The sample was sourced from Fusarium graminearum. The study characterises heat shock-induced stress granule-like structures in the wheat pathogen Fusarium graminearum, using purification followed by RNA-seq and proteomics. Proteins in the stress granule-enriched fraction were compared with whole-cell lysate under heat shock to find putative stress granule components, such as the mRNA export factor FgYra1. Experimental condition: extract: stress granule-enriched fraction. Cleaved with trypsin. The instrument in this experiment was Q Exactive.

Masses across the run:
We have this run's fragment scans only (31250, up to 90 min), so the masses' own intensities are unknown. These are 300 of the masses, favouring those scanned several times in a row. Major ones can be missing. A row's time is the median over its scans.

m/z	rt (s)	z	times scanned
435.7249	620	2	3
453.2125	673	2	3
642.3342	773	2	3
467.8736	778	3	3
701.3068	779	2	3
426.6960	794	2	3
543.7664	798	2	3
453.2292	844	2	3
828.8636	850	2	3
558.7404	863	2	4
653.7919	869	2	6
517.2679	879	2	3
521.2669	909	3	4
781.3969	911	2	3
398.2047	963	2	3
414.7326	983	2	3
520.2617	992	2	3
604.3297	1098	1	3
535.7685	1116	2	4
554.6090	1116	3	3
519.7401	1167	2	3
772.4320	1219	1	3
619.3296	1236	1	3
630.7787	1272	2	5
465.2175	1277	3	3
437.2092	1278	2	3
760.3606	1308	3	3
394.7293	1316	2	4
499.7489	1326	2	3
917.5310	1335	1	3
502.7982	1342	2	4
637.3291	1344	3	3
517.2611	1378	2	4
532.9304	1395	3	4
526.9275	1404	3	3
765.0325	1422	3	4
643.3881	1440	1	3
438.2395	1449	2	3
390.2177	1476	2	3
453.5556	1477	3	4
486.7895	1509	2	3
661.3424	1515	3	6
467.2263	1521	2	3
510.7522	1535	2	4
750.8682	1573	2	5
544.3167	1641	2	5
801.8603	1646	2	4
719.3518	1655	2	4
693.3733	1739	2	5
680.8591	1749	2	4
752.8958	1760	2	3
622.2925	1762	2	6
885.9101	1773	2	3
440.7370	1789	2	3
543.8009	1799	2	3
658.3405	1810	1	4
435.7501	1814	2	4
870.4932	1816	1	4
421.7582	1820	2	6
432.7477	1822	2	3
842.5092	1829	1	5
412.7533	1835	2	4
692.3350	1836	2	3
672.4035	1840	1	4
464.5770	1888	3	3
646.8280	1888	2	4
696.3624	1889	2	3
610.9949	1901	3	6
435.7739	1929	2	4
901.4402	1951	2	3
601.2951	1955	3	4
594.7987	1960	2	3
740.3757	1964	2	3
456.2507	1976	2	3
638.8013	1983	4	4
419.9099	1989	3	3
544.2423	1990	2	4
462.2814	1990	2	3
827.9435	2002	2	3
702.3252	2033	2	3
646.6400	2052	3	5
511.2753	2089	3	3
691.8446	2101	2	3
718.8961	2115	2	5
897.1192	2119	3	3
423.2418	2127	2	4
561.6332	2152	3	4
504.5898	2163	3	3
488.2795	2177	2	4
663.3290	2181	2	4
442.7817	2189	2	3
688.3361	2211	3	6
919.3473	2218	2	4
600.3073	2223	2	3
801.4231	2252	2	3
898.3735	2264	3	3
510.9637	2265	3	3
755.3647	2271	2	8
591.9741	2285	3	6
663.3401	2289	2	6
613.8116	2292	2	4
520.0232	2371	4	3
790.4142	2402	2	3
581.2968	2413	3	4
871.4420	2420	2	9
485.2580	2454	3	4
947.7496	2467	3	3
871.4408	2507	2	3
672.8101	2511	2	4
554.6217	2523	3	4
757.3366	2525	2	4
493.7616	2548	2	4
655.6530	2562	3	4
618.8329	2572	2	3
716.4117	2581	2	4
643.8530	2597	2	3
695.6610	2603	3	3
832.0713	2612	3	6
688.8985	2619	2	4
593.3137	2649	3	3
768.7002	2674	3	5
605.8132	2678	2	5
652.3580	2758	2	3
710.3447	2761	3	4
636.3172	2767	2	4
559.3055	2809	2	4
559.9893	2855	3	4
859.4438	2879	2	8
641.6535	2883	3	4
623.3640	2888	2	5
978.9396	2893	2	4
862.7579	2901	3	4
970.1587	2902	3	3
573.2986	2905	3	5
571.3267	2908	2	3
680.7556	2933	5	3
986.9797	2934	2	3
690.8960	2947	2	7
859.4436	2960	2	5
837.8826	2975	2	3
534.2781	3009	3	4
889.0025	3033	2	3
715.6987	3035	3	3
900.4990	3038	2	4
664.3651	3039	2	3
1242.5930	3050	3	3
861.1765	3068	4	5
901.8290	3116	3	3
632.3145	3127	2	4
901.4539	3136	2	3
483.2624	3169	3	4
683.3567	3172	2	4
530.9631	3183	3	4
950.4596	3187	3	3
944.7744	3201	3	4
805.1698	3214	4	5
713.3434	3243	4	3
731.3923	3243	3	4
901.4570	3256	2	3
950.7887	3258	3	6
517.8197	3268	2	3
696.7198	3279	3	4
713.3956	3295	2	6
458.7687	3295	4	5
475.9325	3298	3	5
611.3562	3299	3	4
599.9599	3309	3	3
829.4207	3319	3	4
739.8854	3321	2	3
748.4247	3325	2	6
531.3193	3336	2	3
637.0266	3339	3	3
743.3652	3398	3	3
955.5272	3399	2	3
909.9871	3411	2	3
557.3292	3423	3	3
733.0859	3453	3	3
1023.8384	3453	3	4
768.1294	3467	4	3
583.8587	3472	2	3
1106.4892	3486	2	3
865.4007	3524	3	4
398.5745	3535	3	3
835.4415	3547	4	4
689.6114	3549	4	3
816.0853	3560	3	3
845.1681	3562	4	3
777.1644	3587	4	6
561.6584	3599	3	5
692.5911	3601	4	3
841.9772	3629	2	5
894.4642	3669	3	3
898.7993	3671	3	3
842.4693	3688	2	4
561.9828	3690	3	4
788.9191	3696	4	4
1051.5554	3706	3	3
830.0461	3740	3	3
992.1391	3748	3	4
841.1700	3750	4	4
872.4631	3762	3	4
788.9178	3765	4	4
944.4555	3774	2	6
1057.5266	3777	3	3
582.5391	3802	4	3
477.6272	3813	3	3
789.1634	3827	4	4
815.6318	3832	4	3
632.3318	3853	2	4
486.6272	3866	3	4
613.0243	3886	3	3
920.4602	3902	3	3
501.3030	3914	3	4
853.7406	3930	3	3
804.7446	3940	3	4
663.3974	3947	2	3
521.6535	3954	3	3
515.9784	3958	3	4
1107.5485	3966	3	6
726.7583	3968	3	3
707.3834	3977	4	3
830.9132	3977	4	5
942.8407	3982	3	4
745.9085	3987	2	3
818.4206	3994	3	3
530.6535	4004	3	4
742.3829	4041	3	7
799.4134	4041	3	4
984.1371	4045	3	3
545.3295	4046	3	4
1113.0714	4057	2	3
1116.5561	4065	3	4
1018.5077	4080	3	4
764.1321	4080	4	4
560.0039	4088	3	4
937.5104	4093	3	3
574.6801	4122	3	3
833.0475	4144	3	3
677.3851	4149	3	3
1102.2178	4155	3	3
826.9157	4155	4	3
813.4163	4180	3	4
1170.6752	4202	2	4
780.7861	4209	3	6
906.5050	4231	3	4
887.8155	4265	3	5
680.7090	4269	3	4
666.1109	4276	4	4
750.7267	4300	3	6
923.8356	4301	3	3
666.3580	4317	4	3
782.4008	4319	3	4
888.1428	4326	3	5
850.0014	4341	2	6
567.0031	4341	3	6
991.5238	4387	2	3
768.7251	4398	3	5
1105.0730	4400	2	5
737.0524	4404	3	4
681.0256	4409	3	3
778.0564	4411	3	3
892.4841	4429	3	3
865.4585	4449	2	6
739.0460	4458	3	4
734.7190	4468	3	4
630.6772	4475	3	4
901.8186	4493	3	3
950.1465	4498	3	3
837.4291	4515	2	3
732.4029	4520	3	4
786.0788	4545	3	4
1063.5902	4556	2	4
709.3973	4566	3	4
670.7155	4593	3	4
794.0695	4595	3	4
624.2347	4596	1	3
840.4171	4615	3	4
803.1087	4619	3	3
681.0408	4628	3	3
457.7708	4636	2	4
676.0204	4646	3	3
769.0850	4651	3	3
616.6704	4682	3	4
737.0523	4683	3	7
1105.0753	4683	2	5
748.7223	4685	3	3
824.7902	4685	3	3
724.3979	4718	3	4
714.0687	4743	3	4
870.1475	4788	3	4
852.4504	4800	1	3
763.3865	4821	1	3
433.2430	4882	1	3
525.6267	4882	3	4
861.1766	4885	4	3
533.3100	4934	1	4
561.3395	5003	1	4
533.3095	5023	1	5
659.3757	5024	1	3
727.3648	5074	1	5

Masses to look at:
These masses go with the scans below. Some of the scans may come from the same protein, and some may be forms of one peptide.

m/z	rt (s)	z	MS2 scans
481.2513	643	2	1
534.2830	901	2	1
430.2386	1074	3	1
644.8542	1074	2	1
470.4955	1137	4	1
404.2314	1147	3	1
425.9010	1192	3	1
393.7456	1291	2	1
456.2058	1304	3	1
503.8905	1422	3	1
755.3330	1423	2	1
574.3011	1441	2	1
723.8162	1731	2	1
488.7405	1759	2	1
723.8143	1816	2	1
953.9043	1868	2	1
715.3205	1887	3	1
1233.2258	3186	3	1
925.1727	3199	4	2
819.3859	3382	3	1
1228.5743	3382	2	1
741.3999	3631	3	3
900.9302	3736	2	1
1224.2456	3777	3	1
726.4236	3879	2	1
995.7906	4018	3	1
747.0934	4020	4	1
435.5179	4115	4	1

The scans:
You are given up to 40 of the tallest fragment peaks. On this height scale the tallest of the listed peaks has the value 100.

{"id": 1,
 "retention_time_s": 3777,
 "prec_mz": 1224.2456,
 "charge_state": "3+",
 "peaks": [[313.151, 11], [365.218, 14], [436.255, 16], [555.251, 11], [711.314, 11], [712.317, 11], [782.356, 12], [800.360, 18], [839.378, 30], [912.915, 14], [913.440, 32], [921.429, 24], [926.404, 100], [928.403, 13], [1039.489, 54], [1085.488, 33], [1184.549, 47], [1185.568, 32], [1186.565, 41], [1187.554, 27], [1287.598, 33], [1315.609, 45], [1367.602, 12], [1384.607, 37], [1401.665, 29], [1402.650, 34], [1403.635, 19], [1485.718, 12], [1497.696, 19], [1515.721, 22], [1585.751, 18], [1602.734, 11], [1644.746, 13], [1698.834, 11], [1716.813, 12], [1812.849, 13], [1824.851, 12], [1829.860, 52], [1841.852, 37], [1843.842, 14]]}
Top hit: VTEFADHLGDVMSISLNPTNQNTFISGAC[Carbamidomethyl]DAFAK (0.99)
Peak assignments: 313.151: int. NPT, 365.218: y3, 436.255: y4, 555.251: int. PTNQN, 711.314: y6, 782.356: y7, 800.360: b7, 839.378: y8, 912.915: y17-NH3(2+), 913.440: b8, 921.429: y17(2+), 926.404: y9, 1039.489: y10, 1085.488: b10, 1184.549: b11, 1186.565: y11, 1287.598: y12, 1315.609: b12, 1384.607: b13-H2O, 1401.665: y13, 1402.650: b13, 1497.696: b14-H2O, 1515.721: b14, 1602.734: b15, 1644.746: b31-H2O(2+), 1812.849: b17-NH3, 1824.851: y17-NH3, 1829.860: b17, 1841.852: y17

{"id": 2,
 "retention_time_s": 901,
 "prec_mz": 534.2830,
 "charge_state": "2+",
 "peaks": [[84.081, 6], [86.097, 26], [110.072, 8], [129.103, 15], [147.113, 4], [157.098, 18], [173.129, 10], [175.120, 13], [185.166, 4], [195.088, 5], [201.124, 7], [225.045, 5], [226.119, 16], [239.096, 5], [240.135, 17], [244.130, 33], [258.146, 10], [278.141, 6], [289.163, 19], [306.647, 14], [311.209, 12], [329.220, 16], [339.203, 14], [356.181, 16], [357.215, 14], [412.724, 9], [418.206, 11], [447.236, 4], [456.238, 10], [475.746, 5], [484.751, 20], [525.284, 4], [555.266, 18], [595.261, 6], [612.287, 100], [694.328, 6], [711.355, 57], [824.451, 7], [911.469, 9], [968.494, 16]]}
Top hit: VGSLVGHENR (0.99)
Peak assignments: 86.097: imm(L/I), 110.072: imm(H), 129.103: a2, 157.098: b2, 173.129: int. SL-CO, 175.120: y1, 195.088: int. GH, 201.124: int. SL, 226.119: b3-H2O, 240.135: int. GSL-H2O, 244.130: b3, 258.146: int. GSL, 289.163: y2, 306.647: y5(2+), 329.220: a4, 339.203: b4-H2O, 356.181: y6(2+), 357.215: b4, 412.724: y7(2+), 418.206: y3, 447.236: y8-H2O(2+), 456.238: y8(2+), 475.746: y9-H2O(2+), 484.751: y9(2+), 525.284: parent-H2O(2+), 555.266: y4, 595.261: y5-NH3, 612.287: y5, 694.328: y6-NH3, 711.355: y6, 911.469: y8, 968.494: y9

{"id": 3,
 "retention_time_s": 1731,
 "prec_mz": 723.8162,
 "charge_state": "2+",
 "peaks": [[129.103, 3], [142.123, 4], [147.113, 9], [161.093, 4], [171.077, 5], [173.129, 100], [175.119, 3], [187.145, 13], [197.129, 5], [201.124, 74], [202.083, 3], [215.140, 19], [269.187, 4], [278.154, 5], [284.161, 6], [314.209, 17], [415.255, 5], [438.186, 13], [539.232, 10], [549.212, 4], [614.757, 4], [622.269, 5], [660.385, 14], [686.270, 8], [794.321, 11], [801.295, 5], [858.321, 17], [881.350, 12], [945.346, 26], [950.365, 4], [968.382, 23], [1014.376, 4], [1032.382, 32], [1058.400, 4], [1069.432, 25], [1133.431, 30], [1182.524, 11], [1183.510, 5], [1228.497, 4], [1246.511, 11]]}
Top hit: SILTSSGDM[Oxidation]TC[Carbamidomethyl]MK (0.99)
Peak assignments: 129.103: y1-H2O, 147.113: y1, 173.129: a2, 187.145: int. LT-CO, 197.129: int. LT-H2O, 201.124: b2, 215.140: int. LT, 278.154: y2, 314.209: b3, 415.255: b4, 438.186: y3, 539.232: y4, 614.757: y11-H2O(2+), 622.269: y5-CH4SO, 686.270: y5, 794.321: y7-CH4SO, 801.295: y6, 858.321: y7, 881.350: y8-CH4SO, 945.346: y8, 968.382: y9-CH4SO, 1014.376: y9-H2O, 1032.382: y9, 1069.432: y10-CH4SO, 1133.431: y10, 1182.524: y11-CH4SO, 1228.497: y11-H2O, 1246.511: y11

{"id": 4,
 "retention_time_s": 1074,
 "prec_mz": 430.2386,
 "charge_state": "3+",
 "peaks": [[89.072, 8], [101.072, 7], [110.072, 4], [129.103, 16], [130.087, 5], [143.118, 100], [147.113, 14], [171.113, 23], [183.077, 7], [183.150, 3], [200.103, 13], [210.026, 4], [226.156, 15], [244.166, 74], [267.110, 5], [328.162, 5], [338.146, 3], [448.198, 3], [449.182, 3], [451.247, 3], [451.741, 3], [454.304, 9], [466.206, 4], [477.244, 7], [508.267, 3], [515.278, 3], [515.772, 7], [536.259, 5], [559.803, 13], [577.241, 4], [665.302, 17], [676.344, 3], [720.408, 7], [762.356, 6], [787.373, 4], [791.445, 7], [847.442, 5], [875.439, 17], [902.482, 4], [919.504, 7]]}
Top hit: AVAQQAHEPIPK (0.99)
Peak assignments: 101.072: imm(Q), 110.072: imm(H), 129.103: y1-H2O, 130.087: y1-NH3, 143.118: a2, 147.113: y1, 171.113: b2, 200.103: int. AQ, 226.156: y2-H2O, 244.166: y2, 267.110: int. HE, 328.162: int. AQQ, 338.146: int. AHE, 451.247: y8-H2O(2+), 451.741: y8-NH3(2+), 454.304: y4, 466.206: int. QAHE, 477.244: int. HEPI, 515.278: y9-H2O(2+), 515.772: y9-NH3(2+), 559.803: y10(2+), 720.408: y6, 791.445: y7, 902.482: y8-NH3, 919.504: y8

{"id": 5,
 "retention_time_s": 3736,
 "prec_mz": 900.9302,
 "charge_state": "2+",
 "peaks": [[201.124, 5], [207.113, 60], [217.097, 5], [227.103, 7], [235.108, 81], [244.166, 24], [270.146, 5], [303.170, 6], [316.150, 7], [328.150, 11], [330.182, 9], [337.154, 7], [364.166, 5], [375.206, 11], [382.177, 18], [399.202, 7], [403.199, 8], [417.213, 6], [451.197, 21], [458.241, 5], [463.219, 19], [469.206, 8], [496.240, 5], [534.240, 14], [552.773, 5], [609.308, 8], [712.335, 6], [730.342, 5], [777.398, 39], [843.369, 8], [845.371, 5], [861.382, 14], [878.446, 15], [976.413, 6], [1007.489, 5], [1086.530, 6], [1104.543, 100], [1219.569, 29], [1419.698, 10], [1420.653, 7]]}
Top hit: SFFSLDPETPASFMPK (0.99)
Peak assignments: 201.124: int. SL, 207.113: a2, 217.097: b2-H2O, 227.103: int. PE, 235.108: b2, 244.166: y2, 270.146: int. TPA, 316.150: int. SLD, 328.150: int. PET, 364.166: b3-H2O, 375.206: y3, 382.177: b3, 403.199: int. PASF, 451.197: b4-H2O, 463.219: int. FSLD, 469.206: b4, 496.240: int. PETPA, 534.240: int. PASFM, 552.773: y10(2+), 609.308: y5, 777.398: y7, 878.446: y8, 1007.489: y9, 1086.530: y10-H2O, 1104.543: y10, 1219.569: y11, 1419.698: y13

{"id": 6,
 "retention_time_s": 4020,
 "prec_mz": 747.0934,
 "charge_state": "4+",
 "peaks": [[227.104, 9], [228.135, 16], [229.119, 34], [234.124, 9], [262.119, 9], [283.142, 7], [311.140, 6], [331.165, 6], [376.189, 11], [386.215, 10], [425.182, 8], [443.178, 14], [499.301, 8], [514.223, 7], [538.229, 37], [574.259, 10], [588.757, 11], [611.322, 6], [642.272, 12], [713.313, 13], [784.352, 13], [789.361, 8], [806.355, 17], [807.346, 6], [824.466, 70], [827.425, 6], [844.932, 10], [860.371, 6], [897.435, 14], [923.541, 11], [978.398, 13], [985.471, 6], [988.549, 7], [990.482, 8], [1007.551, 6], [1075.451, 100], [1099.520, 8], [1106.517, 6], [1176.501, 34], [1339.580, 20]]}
Top hit: DLFPETDAQAAILNFYTPGDTMMMHR (0.90)
Peak assignments: 227.104: int. PE, 228.135: int. LN, 229.119: b2, 234.124: int. NF-CO, 262.119: int. NF, 311.140: int. FY, 376.189: b3, 425.182: int. NFY, 443.178: int. PETD, 538.229: y9(2+), 574.259: y4, 588.757: y10(2+), 642.272: int. PETDAQ, 806.355: y6, 978.398: y8, 1075.451: y9, 1176.501: y10, 1339.580: y11

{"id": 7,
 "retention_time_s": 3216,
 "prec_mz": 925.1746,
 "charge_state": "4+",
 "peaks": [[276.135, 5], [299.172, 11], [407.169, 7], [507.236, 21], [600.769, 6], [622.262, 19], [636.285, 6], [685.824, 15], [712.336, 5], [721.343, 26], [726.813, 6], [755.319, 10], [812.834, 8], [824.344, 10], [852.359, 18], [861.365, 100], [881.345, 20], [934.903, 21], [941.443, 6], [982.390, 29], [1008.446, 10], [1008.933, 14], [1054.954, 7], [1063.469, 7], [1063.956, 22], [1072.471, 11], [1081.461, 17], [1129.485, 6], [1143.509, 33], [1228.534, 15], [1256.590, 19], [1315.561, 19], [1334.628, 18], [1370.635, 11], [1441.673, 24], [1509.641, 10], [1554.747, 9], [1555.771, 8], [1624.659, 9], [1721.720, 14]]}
Top hit: AVQTFAGHESDINAIQFFPDGHSFVTGSDDATC[Carbamidomethyl]R (0.99)
Peak assignments: 276.135: int. QF, 299.172: b3, 407.169: int. PDGH, 507.236: y4, 622.262: y5, 685.824: b13(2+), 712.336: b14-H2O(2+), 721.343: b14(2+), 726.813: y13(2+), 755.319: y14(2+), 812.834: y15(2+), 852.359: y16-H2O(2+), 861.365: y16(2+), 881.345: y8, 934.903: y17(2+), 941.443: b9, 982.390: y9, 1063.956: y19-NH3(2+), 1072.471: y19(2+), 1081.461: y10, 1143.509: b11, 1228.534: y11, 1256.590: b12, 1315.561: y12, 1370.635: b13, 1441.673: b14, 1509.641: y14, 1554.747: b15, 1624.659: y15, 1721.720: y16

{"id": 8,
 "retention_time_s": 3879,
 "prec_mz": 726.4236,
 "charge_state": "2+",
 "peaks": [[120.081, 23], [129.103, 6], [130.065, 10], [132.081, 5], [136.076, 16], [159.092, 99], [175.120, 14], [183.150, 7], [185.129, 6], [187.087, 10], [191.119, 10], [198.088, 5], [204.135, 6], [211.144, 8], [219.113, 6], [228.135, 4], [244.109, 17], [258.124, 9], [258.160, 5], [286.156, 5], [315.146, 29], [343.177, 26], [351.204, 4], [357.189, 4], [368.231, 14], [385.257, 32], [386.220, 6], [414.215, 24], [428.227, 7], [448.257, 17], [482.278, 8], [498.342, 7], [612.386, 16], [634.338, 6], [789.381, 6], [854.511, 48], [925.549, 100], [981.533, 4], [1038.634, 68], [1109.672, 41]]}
Top hit: VGWALAELNIPLR (0.99)
Peak assignments: 129.103: a2, 159.092: imm(W), 175.120: y1, 183.150: int. IP-CO, 185.129: int. AL, 211.144: int. IP, 228.135: int. LN, 244.109: int. GW, 258.124: int. WA, 315.146: int. GWA, 343.177: b3, 368.231: y3-NH3, 385.257: y3, 386.220: a4, 414.215: b4, 498.342: y4, 612.386: y5, 854.511: y7, 925.549: y8, 1038.634: y9, 1109.672: y10

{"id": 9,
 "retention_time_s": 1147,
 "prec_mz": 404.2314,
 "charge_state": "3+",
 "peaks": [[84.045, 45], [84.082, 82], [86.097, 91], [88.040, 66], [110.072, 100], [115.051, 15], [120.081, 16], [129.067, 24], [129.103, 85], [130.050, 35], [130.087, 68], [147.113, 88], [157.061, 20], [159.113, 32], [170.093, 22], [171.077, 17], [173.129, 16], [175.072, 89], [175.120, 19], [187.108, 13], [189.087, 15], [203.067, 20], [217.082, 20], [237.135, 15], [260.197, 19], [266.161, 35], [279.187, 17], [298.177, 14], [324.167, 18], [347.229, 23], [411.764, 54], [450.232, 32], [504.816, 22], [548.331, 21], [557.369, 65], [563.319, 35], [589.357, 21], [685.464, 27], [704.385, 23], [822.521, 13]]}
Top hit: DSSVHKPLSIK (0.99)
Peak assignments: 84.082: imm(K-NH3), 86.097: imm(L/I), 88.040: a1, 110.072: imm(H), 129.103: y1-H2O, 130.087: y1-NH3, 147.113: y1, 159.113: int. SV-CO, 175.072: a2, 187.108: int. SV, 203.067: b2, 237.135: int. VH, 260.197: y2, 266.161: int. HK, 279.187: y5(2+), 298.177: int. PLS, 324.167: int. SVH, 347.229: y3, 411.764: y7(2+), 504.816: y9(2+), 548.331: y10(2+), 557.369: y5, 685.464: y6, 822.521: y7

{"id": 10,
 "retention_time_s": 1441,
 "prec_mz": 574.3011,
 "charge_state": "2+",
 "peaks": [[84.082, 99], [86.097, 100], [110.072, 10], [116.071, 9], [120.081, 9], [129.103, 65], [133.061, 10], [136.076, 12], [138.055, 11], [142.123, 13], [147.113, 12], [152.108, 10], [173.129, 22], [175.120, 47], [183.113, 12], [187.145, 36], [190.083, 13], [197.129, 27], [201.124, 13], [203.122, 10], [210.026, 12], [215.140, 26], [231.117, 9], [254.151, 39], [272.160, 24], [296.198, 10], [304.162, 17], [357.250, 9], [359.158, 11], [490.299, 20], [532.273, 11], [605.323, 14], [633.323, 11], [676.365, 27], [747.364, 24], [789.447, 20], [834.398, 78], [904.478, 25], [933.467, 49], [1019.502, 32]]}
Top hit: KDDLADTTLR (0.99)
Peak assignments: 84.082: imm(K-NH3), 86.097: imm(L/I), 175.120: y1, 359.158: b3, 490.299: y4, 605.323: y5, 676.365: y6, 789.447: y7, 904.478: y8, 1019.502: y9

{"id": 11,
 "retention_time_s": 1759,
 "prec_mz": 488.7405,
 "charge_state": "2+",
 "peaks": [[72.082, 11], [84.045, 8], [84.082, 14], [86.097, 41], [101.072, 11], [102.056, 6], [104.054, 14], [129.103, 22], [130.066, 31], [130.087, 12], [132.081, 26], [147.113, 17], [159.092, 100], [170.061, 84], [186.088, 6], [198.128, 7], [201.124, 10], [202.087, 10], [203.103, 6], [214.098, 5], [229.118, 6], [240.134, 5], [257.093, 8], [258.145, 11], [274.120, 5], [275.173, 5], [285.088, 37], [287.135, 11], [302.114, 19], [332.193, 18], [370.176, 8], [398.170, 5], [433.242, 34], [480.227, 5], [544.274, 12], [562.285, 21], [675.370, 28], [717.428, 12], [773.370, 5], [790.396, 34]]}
Top hit: WDIETGQK (0.99)
Peak assignments: 84.045: imm(E-H2O), 84.082: imm(K-NH3), 86.097: imm(L/I), 101.072: imm(Q), 102.056: imm(E), 129.103: y1-H2O, 130.087: y1-NH3, 147.113: y1, 159.092: imm(W), 186.088: int. GQ, 201.124: int. DI-CO, 229.118: int. DI, 258.145: y2-NH3, 274.120: a2, 275.173: y2, 287.135: int. TGQ, 302.114: b2, 332.193: y3, 433.242: y4, 480.227: parent-NH3(2+), 544.274: y5-H2O, 562.285: y5, 675.370: y6, 773.370: y7-NH3, 790.396: y7

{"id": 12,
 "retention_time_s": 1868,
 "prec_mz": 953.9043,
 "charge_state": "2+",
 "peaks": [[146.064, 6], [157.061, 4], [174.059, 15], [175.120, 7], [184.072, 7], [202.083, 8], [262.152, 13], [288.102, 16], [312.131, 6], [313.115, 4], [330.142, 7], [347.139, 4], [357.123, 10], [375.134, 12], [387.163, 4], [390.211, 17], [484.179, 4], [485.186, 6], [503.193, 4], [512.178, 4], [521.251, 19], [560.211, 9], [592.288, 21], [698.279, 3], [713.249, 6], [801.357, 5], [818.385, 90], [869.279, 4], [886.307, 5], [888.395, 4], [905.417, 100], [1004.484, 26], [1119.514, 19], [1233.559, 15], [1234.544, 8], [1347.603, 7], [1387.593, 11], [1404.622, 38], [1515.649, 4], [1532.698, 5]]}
Top hit: [Acetyl]-MNSQGNNDVSPEAMQSR (0.99)
Peak assignments: 146.064: a1, 174.059: b1, 175.120: y1, 184.072: int. NS-H2O, 202.083: int. NS, 262.152: y2, 288.102: b2, 312.131: int. NSQ-H2O, 330.142: int. NSQ, 347.139: a3, 357.123: b3-H2O, 375.134: b3, 387.163: int. NSQG, 390.211: y3, 485.186: b4-H2O, 503.193: b4, 521.251: y4, 560.211: b5, 592.288: y5, 801.357: y7-NH3, 818.385: y7, 886.307: b8-NH3, 888.395: y8-NH3, 905.417: y8, 1004.484: y9, 1119.514: y10, 1233.559: y11, 1347.603: y12, 1387.593: y13-NH3, 1404.622: y13, 1515.649: y14-NH3

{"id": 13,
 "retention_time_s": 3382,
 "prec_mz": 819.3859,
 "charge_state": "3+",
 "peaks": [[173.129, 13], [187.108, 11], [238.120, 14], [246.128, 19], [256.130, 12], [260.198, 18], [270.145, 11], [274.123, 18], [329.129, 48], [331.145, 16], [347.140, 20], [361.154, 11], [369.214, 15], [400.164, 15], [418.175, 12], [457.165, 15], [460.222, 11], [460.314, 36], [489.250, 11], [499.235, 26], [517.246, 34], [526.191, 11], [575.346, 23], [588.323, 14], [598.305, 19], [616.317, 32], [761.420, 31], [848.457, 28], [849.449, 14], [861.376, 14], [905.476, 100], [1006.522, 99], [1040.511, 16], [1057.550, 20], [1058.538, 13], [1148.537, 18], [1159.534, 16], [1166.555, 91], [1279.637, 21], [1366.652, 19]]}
Top hit: VSC[Carbamidomethyl]LGVSNDGTSLC[Carbamidomethyl]TGSWDSLLK (0.99)
Peak assignments: 187.108: b2, 246.128: int. C[Carbamidomethyl]L-CO, 260.198: y2, 274.123: int. C[Carbamidomethyl]L, 329.129: b3-H2O, 331.145: int. C[Carbamidomethyl]LG, 347.140: b3, 361.154: int. SC[Carbamidomethyl]L, 418.175: int. SC[Carbamidomethyl]LG, 460.222: b4, 460.314: y4, 489.250: a5, 499.235: b5-H2O, 517.246: b5, 575.346: y5, 588.323: a6, 598.305: b6-H2O, 616.317: b6, 761.420: y6, 848.457: y7, 905.476: y8, 1006.522: y9, 1148.537: y10-H2O, 1166.555: y10, 1279.637: y11

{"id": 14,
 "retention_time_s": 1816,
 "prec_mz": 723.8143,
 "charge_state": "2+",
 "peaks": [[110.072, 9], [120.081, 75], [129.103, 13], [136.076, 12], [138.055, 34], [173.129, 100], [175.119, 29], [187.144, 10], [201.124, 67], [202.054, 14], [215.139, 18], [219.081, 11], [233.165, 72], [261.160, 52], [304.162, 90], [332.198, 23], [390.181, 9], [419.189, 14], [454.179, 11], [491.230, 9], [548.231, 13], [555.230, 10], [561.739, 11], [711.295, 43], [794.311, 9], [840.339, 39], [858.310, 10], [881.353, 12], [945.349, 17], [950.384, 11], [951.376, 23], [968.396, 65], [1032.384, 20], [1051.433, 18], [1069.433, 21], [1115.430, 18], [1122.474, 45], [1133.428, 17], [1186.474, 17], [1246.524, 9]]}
Same precursor as scan 3. A modification may sit on another residue here, which would move the fragments between the two sites. The peaks in common include scan 3's b2, y7, y8, y9, y10 and y11.
Top hit: SILTSSGDMTC[Carbamidomethyl]M[Oxidation]K (0.95)
Peak assignments: 129.103: y1-H2O, 173.129: a2, 201.124: b2, 390.181: y3-CH4SO, 454.179: y3, 491.230: y4-CH4SO, 555.230: y4, 858.310: y7, 881.353: y8-CH4SO, 945.349: y8, 1032.384: y9, 1069.433: y10-CH4SO, 1115.430: y10-H2O, 1133.428: y10, 1246.524: y11
Probable second peptide in the scan: LFAM[Oxidation]QEYEDER (2+), giving 175.119: y1, 261.160: b2, 304.162: y2, 332.198: b3, 419.189: y3, 548.231: y4, 711.295: y5, 840.339: y6, 968.396: y7, 1186.474: y9

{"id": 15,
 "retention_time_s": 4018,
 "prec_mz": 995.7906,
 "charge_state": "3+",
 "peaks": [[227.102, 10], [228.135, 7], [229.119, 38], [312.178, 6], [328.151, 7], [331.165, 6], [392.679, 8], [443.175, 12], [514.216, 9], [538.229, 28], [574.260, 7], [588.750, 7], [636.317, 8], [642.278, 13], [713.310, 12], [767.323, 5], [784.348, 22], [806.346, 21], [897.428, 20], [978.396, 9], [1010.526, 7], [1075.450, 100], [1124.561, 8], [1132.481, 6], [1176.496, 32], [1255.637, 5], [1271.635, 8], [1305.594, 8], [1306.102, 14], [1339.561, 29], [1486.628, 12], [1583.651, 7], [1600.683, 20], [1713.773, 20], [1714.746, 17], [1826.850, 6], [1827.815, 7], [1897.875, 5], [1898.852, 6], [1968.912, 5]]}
The same neutral mass as scan 6, in a different charge state and at about the same time. The peaks in common include scan 6's y4, y6, y8, y9, y9(2+), y10, y10(2+) and y11.
Top hit: DLFPETDAQAAILNFYTPGDTMMMHR (0.99)
Peak assignments: 227.102: int. PE, 228.135: int. LN, 229.119: b2, 312.178: y2, 328.151: int. PET, 443.175: int. PETD, 514.216: int. PETDA, 538.229: y9(2+), 574.260: y4, 588.750: y10(2+), 642.278: int. PETDAQ, 806.346: y6, 978.396: y8, 1075.450: y9, 1176.496: y10, 1305.594: y23(2+), 1306.102: y23(2+)+i, 1339.561: y11, 1486.628: y12, 1583.651: y13-NH3, 1600.683: y13, 1826.850: y15, 1897.875: y16, 1968.912: y17

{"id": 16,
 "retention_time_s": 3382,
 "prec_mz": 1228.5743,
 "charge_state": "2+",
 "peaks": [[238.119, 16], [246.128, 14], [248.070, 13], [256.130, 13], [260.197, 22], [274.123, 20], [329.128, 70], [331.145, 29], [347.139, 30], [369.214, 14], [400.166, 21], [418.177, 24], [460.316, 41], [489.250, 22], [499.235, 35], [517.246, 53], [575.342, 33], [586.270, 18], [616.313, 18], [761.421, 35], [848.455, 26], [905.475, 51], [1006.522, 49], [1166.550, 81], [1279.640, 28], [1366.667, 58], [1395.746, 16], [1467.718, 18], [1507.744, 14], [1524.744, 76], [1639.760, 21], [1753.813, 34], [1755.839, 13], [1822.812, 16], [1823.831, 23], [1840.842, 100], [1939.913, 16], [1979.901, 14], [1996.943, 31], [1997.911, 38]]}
The same neutral mass as scan 13, in a different charge state and at about the same time. The peaks in common include that scan's y4, y5, y6, y7, y8, y9, y10 and y11.
Top hit: VSC[Carbamidomethyl]LGVSNDGTSLC[Carbamidomethyl]TGSWDSLLK (0.99)
Peak assignments: 246.128: int. C[Carbamidomethyl]L-CO, 248.070: int. SC[Carbamidomethyl], 260.197: y2, 274.123: int. C[Carbamidomethyl]L, 329.128: b3-H2O, 331.145: int. C[Carbamidomethyl]LG, 347.139: b3, 418.177: int. SC[Carbamidomethyl]LG, 460.316: y4, 489.250: a5, 499.235: b5-H2O, 517.246: b5, 575.342: y5, 616.313: b6, 761.421: y6, 848.455: y7, 905.475: y8, 1006.522: y9, 1166.550: y10, 1279.640: y11, 1366.667: y12, 1467.718: y13, 1524.744: y14, 1639.760: y15, 1753.813: y16, 1823.831: y17-NH3, 1840.842: y17, 1939.913: y18, 1979.901: y19-NH3, 1996.943: y19

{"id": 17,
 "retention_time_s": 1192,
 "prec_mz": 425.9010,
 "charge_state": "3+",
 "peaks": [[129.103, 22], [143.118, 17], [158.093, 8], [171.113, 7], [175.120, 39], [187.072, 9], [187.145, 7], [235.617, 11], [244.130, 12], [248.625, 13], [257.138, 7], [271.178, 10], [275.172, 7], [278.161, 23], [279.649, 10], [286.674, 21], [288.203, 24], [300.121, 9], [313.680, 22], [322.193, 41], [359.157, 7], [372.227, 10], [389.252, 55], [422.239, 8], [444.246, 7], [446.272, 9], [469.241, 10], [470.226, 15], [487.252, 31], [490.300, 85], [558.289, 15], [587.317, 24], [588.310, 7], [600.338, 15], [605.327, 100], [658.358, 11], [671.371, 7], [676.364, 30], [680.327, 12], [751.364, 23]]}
Against scan 10, the neutral mass is about 128.09 Da heavier. Shared peaks include that scan's y1, y4, y5 and y6. Shifted by that mass: that scan's b3 to 487.252 (b4 here).
Top hit: KKDDLADTTLR (0.99)
Peak assignments: 129.103: b2(2+), 158.093: y1-NH3, 175.120: y1, 187.072: int. AD, 235.617: b4-NH3(2+), 244.130: b4(2+), 271.178: y2-NH3, 288.203: y2, 359.157: int. KDD, 372.227: b3, 389.252: y3, 469.241: b4-H2O, 470.226: b4-NH3, 487.252: b4, 490.300: y4, 587.317: y5-H2O, 600.338: b5, 605.327: y5, 658.358: y6-H2O, 671.371: b6, 676.364: y6
Probable second peptide in the scan: VAEEFGAK (2+), giving 171.113: b2, 275.172: y3, 422.239: y4, 680.327: y6, 751.364: y7

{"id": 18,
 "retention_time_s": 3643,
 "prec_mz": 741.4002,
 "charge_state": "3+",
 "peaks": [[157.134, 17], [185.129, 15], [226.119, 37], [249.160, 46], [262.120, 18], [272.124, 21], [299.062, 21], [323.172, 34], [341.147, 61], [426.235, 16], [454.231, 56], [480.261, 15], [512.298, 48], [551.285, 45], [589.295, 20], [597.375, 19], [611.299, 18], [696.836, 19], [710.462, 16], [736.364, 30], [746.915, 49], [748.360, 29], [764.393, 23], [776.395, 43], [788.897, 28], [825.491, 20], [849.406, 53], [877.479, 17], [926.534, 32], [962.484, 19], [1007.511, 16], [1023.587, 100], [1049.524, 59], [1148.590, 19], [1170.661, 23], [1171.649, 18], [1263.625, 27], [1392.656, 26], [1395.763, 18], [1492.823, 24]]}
Top hit: IYPQDLPPQFPTDISHLLK (0.90)
Peak assignments: 249.160: a2, 323.172: int. PPQ, 341.147: int. PQD, 454.231: int. PQDL, 512.298: y9(2+), 551.285: int. PQDLP, 597.375: y5, 710.462: y6, 746.915: y13(2+), 825.491: y7, 926.534: y8, 1023.587: y9, 1170.661: y10, 1395.763: y12, 1492.823: y13
Probable second peptide in the scan: AAEFNIALEDVSITHMTFGR (3+), giving 272.124: b3, 480.261: y4, 611.299: y5, 748.360: y6, 849.406: y7, 1049.524: y9, 1148.590: y10, 1263.625: y11, 1392.656: y12

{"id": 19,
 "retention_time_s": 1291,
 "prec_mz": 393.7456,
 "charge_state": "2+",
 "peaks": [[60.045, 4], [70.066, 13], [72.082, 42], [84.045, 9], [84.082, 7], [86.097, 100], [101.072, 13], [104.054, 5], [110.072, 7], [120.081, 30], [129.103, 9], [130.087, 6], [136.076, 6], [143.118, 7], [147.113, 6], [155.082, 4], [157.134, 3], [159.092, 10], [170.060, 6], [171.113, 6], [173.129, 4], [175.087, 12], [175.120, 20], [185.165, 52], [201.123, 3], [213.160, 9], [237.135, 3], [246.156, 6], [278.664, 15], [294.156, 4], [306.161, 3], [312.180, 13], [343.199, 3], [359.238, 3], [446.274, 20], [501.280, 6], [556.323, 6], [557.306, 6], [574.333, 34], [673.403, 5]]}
Top hit: LVQSLAR (0.99)
Peak assignments: 60.045: imm(S), 72.082: imm(V), 84.045: imm(Q-NH3), 86.097: imm(L/I), 101.072: imm(Q), 173.129: int. SL-CO, 175.120: y1, 185.165: a2, 201.123: int. SL, 213.160: b2, 246.156: y2, 278.664: y5-H2O(2+), 359.238: y3, 446.274: y4, 556.323: y5-H2O, 557.306: y5-NH3, 574.333: y5, 673.403: y6

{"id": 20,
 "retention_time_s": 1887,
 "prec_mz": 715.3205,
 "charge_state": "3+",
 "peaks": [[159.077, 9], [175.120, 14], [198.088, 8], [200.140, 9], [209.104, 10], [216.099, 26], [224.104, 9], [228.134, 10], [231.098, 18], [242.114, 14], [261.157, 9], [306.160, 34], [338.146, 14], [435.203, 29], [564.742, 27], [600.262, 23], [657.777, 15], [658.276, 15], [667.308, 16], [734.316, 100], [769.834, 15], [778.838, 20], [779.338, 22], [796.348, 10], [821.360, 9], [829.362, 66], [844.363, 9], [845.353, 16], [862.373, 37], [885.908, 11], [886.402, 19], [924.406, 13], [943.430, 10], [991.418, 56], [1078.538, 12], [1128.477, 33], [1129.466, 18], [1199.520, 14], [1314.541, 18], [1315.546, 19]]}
Top hit: GTTNLTEIDAHEQPSDEMR (0.99)
Peak assignments: 159.077: b2, 175.120: y1, 198.088: int. TN-H2O, 200.140: int. NL-CO, 209.104: int. AH, 216.099: int. TN, 228.134: int. NL, 231.098: int. TE, 242.114: b3-H2O, 306.160: y2, 338.146: int. AHE, 435.203: y3, 564.742: y9(2+), 600.262: y10(2+), 657.777: y11(2+), 658.276: y11(2+)+i, 734.316: y6, 769.834: y13-H2O(2+), 778.838: y13(2+), 779.338: y13(2+)+i, 829.362: y14(2+), 844.363: y7-H2O, 845.353: y7-NH3, 862.373: y7, 885.908: y15(2+), 886.402: y15(2+)+i, 991.418: y8, 1128.477: y9, 1199.520: y10, 1314.541: y11, 1315.546: y11+i

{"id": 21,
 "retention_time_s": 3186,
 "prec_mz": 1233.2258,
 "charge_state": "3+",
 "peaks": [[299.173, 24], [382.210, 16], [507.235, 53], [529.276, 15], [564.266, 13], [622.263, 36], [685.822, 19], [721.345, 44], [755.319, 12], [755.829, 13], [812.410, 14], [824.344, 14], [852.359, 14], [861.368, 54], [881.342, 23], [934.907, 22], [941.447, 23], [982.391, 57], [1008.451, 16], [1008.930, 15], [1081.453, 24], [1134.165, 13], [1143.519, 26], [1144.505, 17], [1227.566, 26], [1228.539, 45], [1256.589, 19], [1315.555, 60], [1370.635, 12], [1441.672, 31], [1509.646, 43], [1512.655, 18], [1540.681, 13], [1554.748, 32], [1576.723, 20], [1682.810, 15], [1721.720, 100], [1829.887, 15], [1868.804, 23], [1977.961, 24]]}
The same neutral mass as scan 7, in a different charge state. The peaks in common include that scan's y10, y11, y12, y14, y14(2+), y16, y16(2+) and y17(2+).
Top hit: AVQTFAGHESDINAIQFFPDGHSFVTGSDDATC[Carbamidomethyl]R (0.99)
Peak assignments: 299.173: b3, 382.210: b4-H2O, 507.235: y4, 529.276: b5-H2O, 622.263: y5, 685.822: b13(2+), 721.345: b14(2+), 755.319: y14(2+), 812.410: b8, 852.359: y16-H2O(2+), 861.368: y16(2+), 881.342: y8, 934.907: y17(2+), 941.447: b9, 982.391: y9, 1008.451: y18(2+), 1081.453: y10, 1143.519: b11, 1227.566: parent-NH3(3+), 1228.539: y11, 1256.589: b12, 1315.555: y12, 1370.635: b13, 1441.672: b14, 1509.646: y14, 1540.681: y28(2+), 1554.748: b15, 1682.810: b16, 1721.720: y16, 1829.887: b17, 1868.804: y17

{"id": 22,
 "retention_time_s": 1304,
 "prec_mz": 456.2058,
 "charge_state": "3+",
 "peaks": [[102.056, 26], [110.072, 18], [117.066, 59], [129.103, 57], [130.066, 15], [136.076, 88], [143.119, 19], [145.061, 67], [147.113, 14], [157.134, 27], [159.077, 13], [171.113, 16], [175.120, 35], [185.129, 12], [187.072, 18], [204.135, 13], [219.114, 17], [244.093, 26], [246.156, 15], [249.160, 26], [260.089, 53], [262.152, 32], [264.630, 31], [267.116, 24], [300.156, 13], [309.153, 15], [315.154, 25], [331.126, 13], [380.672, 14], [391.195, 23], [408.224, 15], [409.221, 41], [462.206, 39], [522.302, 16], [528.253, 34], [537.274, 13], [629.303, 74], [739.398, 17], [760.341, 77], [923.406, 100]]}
Top hit: SGDAIYMTHESR (0.99)
Peak assignments: 102.056: imm(E), 110.072: imm(H), 117.066: a2, 136.076: imm(Y), 145.061: b2, 157.134: int. AI-CO, 159.077: int. DA-CO, 175.120: y1, 185.129: int. AI, 187.072: int. DA, 244.093: int. GDA, 260.089: b3, 262.152: y2, 264.630: y4(2+), 300.156: int. DAI, 315.154: y5(2+), 331.126: b4, 380.672: y6(2+), 391.195: y3, 462.206: y7(2+), 528.253: y4, 629.303: y5, 760.341: y6, 923.406: y7

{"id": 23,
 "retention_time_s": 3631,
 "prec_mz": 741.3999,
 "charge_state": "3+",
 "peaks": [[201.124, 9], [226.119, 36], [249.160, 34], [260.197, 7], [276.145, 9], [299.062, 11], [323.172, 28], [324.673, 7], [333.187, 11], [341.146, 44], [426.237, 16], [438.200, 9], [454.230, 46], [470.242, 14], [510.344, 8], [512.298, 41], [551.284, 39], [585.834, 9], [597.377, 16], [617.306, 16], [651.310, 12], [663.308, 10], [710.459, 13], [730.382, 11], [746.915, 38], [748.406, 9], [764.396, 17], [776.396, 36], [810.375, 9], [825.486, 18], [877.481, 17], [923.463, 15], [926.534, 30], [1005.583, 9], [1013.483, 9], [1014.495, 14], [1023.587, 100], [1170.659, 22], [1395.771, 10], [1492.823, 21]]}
The same precursor as scan 18 and at about the same time. Shared peaks include that scan's y7, y8, y9, y9(2+), y10, y12, y13 and y13(2+).
Top hit: IYPQDLPPQFPTDISHLLK (0.99)
Peak assignments: 201.124: int. IS, 226.119: int. PQ, 249.160: a2, 260.197: y2, 323.172: int. PPQ, 341.146: int. PQD, 454.230: int. PQDL, 470.242: int. PPQF, 510.344: y4, 512.298: y9(2+), 551.284: int. PQDLP, 585.834: y10(2+), 597.377: y5, 651.310: int. PTDISH, 710.459: y6, 730.382: b6, 746.915: y13(2+), 825.486: y7, 926.534: y8, 1005.583: y9-H2O, 1023.587: y9, 1170.659: y10, 1395.771: y12, 1492.823: y13

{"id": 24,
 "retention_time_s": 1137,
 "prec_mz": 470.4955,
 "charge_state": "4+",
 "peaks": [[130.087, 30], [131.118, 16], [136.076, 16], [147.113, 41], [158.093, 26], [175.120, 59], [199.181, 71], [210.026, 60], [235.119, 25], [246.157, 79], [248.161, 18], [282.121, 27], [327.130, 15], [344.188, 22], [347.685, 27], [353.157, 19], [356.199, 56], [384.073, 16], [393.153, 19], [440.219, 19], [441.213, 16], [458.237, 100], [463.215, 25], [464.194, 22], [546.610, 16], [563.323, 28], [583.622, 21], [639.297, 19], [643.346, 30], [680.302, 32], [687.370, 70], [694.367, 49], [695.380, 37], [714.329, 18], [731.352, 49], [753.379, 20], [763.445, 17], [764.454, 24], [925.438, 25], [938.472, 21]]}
Top hit: IQSGHAPHINHPDNLTK (0.90)
Peak assignments: 130.087: y1-NH3, 147.113: y1, 248.161: y2, 344.188: y6(2+), 546.610: y15(3+), 687.370: y6, 938.472: y8

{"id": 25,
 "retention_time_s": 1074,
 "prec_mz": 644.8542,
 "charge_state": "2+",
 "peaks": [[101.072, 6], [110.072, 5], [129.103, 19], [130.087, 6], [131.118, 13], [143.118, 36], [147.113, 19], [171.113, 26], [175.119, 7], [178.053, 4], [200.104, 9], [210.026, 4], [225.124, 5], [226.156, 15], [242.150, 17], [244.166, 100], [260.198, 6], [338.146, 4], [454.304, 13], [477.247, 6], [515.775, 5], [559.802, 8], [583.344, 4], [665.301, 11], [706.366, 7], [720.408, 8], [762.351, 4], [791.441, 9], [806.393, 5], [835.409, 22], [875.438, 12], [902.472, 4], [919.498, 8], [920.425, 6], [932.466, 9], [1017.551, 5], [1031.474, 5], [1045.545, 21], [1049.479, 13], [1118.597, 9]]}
The same neutral mass as scan 4, in a different charge state and at about the same time. Recurring here: scan 4's b2, y1, y2, y4, y6, y7, y8 and y10(2+).
Top hit: AVAQQAHEPIPK (0.99)
Peak assignments: 101.072: imm(Q), 110.072: imm(H), 129.103: y1-H2O, 130.087: y1-NH3, 143.118: a2, 147.113: y1, 171.113: b2, 200.104: int. AQ, 226.156: y2-H2O, 242.150: b3, 244.166: y2, 338.146: int. AHE, 454.304: y4, 477.247: int. HEPI, 515.775: y9-NH3(2+), 559.802: y10(2+), 583.344: y5, 706.366: b7, 720.408: y6, 791.441: y7, 835.409: b8, 902.472: y8-NH3, 919.498: y8, 932.466: b9, 1017.551: a10, 1045.545: b10, 1118.597: y10

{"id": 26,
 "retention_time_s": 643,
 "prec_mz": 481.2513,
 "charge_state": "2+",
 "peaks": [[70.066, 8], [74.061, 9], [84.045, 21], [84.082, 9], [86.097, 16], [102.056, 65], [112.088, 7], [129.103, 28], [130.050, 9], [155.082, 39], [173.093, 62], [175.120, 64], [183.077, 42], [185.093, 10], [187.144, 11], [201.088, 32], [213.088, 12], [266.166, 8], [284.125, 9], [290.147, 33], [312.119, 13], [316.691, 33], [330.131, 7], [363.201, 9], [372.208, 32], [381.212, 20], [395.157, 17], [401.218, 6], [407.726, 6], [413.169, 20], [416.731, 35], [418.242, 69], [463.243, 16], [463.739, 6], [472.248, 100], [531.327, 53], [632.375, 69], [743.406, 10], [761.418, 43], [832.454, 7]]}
Top hit: EAETLKDR (0.99)
Peak assignments: 74.061: imm(T), 84.045: imm(E-H2O), 84.082: imm(K-NH3), 86.097: imm(L/I), 102.056: a1, 112.088: imm(R-NH3), 173.093: a2, 175.120: y1, 183.077: b2-H2O, 201.088: b2, 266.166: y4(2+), 290.147: y2, 312.119: b3-H2O, 316.691: y5(2+), 330.131: b3, 372.208: y6-H2O(2+), 381.212: y6(2+), 401.218: y3-NH3, 407.726: y7-H2O(2+), 413.169: b4-H2O, 416.731: y7(2+), 418.242: y3, 472.248: parent-H2O(2+), 531.327: y4, 632.375: y5, 743.406: y6-H2O, 761.418: y6, 832.454: y7

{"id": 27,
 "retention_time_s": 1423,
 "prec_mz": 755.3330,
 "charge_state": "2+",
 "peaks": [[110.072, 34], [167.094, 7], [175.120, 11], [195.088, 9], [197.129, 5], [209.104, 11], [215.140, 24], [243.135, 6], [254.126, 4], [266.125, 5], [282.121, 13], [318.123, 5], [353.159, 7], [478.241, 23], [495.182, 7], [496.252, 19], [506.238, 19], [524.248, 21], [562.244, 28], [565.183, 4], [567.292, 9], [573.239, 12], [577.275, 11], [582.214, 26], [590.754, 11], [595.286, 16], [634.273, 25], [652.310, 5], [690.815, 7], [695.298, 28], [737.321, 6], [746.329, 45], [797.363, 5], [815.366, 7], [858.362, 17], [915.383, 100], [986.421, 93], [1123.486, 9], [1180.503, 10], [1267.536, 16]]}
Top hit: ELSGHAGYLSC[Carbamidomethyl]C[Carbamidomethyl]R (0.99)
Peak assignments: 110.072: imm(H), 167.094: int. GH-CO, 175.120: y1, 195.088: int. GH, 209.104: int. HA, 215.140: a2, 243.135: b2, 266.125: int. GHA, 282.121: int. SGH, 318.123: y2-NH3, 353.159: int. SGHA, 495.182: y3, 496.252: a5, 506.238: b5-H2O, 524.248: b5, 562.244: y9(2+), 565.183: y4-NH3, 567.292: a6, 577.275: b6-H2O, 582.214: y4, 590.754: y10(2+), 595.286: b6, 634.273: y11(2+), 652.310: b7, 690.815: y12(2+), 695.298: y5, 746.329: parent-H2O(2+), 797.363: b8-H2O, 815.366: b8, 858.362: y6, 915.383: y7, 986.421: y8, 1123.486: y9, 1180.503: y10, 1267.536: y11

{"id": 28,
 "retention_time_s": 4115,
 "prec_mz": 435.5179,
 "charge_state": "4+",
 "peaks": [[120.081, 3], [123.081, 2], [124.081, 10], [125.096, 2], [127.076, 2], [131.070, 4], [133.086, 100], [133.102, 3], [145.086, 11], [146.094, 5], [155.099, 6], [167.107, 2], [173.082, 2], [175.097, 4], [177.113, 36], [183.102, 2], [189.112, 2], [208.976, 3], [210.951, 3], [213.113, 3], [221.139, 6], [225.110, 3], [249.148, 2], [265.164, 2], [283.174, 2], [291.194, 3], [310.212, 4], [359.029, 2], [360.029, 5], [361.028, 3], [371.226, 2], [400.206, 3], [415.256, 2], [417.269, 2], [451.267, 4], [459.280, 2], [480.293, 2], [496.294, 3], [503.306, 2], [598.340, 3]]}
Top hit: unassigned

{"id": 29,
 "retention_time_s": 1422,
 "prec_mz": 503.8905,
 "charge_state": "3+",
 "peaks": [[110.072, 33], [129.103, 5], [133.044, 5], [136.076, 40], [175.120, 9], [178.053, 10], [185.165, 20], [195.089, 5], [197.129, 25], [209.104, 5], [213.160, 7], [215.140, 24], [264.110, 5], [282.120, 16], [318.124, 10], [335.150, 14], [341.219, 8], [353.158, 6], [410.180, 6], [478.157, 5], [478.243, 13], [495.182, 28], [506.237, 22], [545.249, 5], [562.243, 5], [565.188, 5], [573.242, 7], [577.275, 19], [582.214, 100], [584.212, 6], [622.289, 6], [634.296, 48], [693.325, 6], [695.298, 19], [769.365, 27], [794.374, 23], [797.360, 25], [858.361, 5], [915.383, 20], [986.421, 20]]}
Same neutral mass as scan 27, in a different charge state and at about the same time. Shared peaks include scan 27's y1, y3, y4, y5, y6, y7, y8 and y9(2+).
Top hit: ELSGHAGYLSC[Carbamidomethyl]C[Carbamidomethyl]R (0.99)
Peak assignments: 110.072: imm(H), 133.044: imm(C(cam)), 136.076: imm(Y), 175.120: y1, 195.089: int. GH, 209.104: int. HA, 215.140: a2, 264.110: int. SGH-H2O, 282.120: int. SGH, 318.124: y2-NH3, 335.150: y2, 353.158: int. SGHA, 478.157: y3-NH3, 495.182: y3, 506.237: b5-H2O, 562.243: y9(2+), 565.188: y4-NH3, 577.275: b6-H2O, 582.214: y4, 634.296: b7-H2O, 695.298: y5, 797.360: b8-H2O, 858.361: y6, 915.383: y7, 986.421: y8

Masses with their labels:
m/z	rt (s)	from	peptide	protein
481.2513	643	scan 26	EAETLKDR	Uncharacterized protein (A0A2H3GUP2)
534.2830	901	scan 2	VGSLVGHENR	Uncharacterized protein (A0A2H3GUP2)
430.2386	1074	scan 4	AVAQQAHEPIPK	Uncharacterized protein (A0A2H3GUP2)
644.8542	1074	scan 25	AVAQQAHEPIPK	Uncharacterized protein (A0A2H3GUP2)
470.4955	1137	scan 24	IQSGHAPHINHPDNLTK	PTS EIIA type-4 domain-containing protein (A0A679PNI0)
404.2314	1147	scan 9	DSSVHKPLSIK	mRNA N(6)-methyladenine demethylase (A0A4U9FGV0)
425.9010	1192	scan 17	KKDDLADTTLR	Uncharacterized protein (A0A2H3GUP2)
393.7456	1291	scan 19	LVQSLAR	PTS EIIA type-4 domain-containing protein (A0A679PNI0)
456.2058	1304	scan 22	SGDAIYMTHESR	mRNA N(6)-methyladenine demethylase (A0A4U9FGV0)
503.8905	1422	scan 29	ELSGHAGYLSC[Carbamidomethyl]C[Carbamidomethyl]R	Uncharacterized protein (A0A2H3GUP2)
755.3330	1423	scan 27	ELSGHAGYLSC[Carbamidomethyl]C[Carbamidomethyl]R	Uncharacterized protein (A0A2H3GUP2)
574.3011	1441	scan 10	KDDLADTTLR	Uncharacterized protein (A0A2H3GUP2)
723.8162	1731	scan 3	SILTSSGDM[Oxidation]TC[Carbamidomethyl]MK	Uncharacterized protein (A0A2H3GUP2)
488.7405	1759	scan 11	WDIETGQK	Uncharacterized protein (A0A2H3GUP2)
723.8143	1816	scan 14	SILTSSGDMTC[Carbamidomethyl]M[Oxidation]K	Uncharacterized protein (A0A2H3GUP2)
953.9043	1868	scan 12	[Acetyl]-MNSQGNNDVSPEAMQSR	Uncharacterized protein (A0A2H3GUP2)
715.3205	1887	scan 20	GTTNLTEIDAHEQPSDEMR	mRNA N(6)-methyladenine demethylase (A0A4U9FGV0)
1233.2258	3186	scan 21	AVQTFAGHESDINAIQFFPDGHSFVTGSDDATC[Carbamidomethyl]R	Uncharacterized protein (A0A2H3GUP2)
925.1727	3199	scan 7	AVQTFAGHESDINAIQFFPDGHSFVTGSDDATC[Carbamidomethyl]R	Uncharacterized protein (A0A2H3GUP2)
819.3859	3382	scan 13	VSC[Carbamidomethyl]LGVSNDGTSLC[Carbamidomethyl]TGSWDSLLK	Uncharacterized protein (A0A2H3GUP2)
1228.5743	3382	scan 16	VSC[Carbamidomethyl]LGVSNDGTSLC[Carbamidomethyl]TGSWDSLLK	Uncharacterized protein (A0A2H3GUP2)
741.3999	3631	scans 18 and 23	IYPQDLPPQFPTDISHLLK	mRNA N(6)-methyladenine demethylase (A0A4U9FGV0)
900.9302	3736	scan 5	SFFSLDPETPASFMPK	mRNA N(6)-methyladenine demethylase (A0A4U9FGV0)
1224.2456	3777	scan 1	VTEFADHLGDVMSISLNPTNQNTFISGAC[Carbamidomethyl]DAFAK	Uncharacterized protein (A0A2H3GUP2)
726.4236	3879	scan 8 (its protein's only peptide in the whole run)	VGWALAELNIPLR	DUF8032 domain-containing protein (A0A4E9DKX2) (rests on one peptide)
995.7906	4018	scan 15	DLFPETDAQAAILNFYTPGDTMMMHR	mRNA N(6)-methyladenine demethylase (A0A4U9FGV0)
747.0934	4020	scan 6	DLFPETDAQAAILNFYTPGDTMMMHR	mRNA N(6)-methyladenine demethylase (A0A4U9FGV0)
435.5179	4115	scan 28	unknown	-

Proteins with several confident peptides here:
- Scans 1, 2, 3, 4, 7, 10, 11, 12, 13, 14, 16, 17, 21, 25, 26, 27 and 29: 12 peptides of Uncharacterized protein (FUG_LOCUS133137, A0A2H3GUP2, Gibberella zeae). These scans cover residues 1-17, 24-31, 35-57, 155-167, 173-227, 236-269 and 323-355 of its 359 residues.
- Scans 5, 6, 9, 15, 18, 20, 22 and 23: 6 peptides of mRNA N(6)-methyladenine demethylase (FUG_LOCUS73008, A0A4U9FGV0, Gibberella zeae). These scans cover residues 2-20, 144-170, 192-236 and 285-296 of its 346 residues.
- Scans 19 and 24: 2 peptides of PTS EIIA type-4 domain-containing protein (FUG_LOCUS145027, A0A679PNI0, Gibberella zeae). These scans cover residues 20-26 and 231-247 of its 254 residues.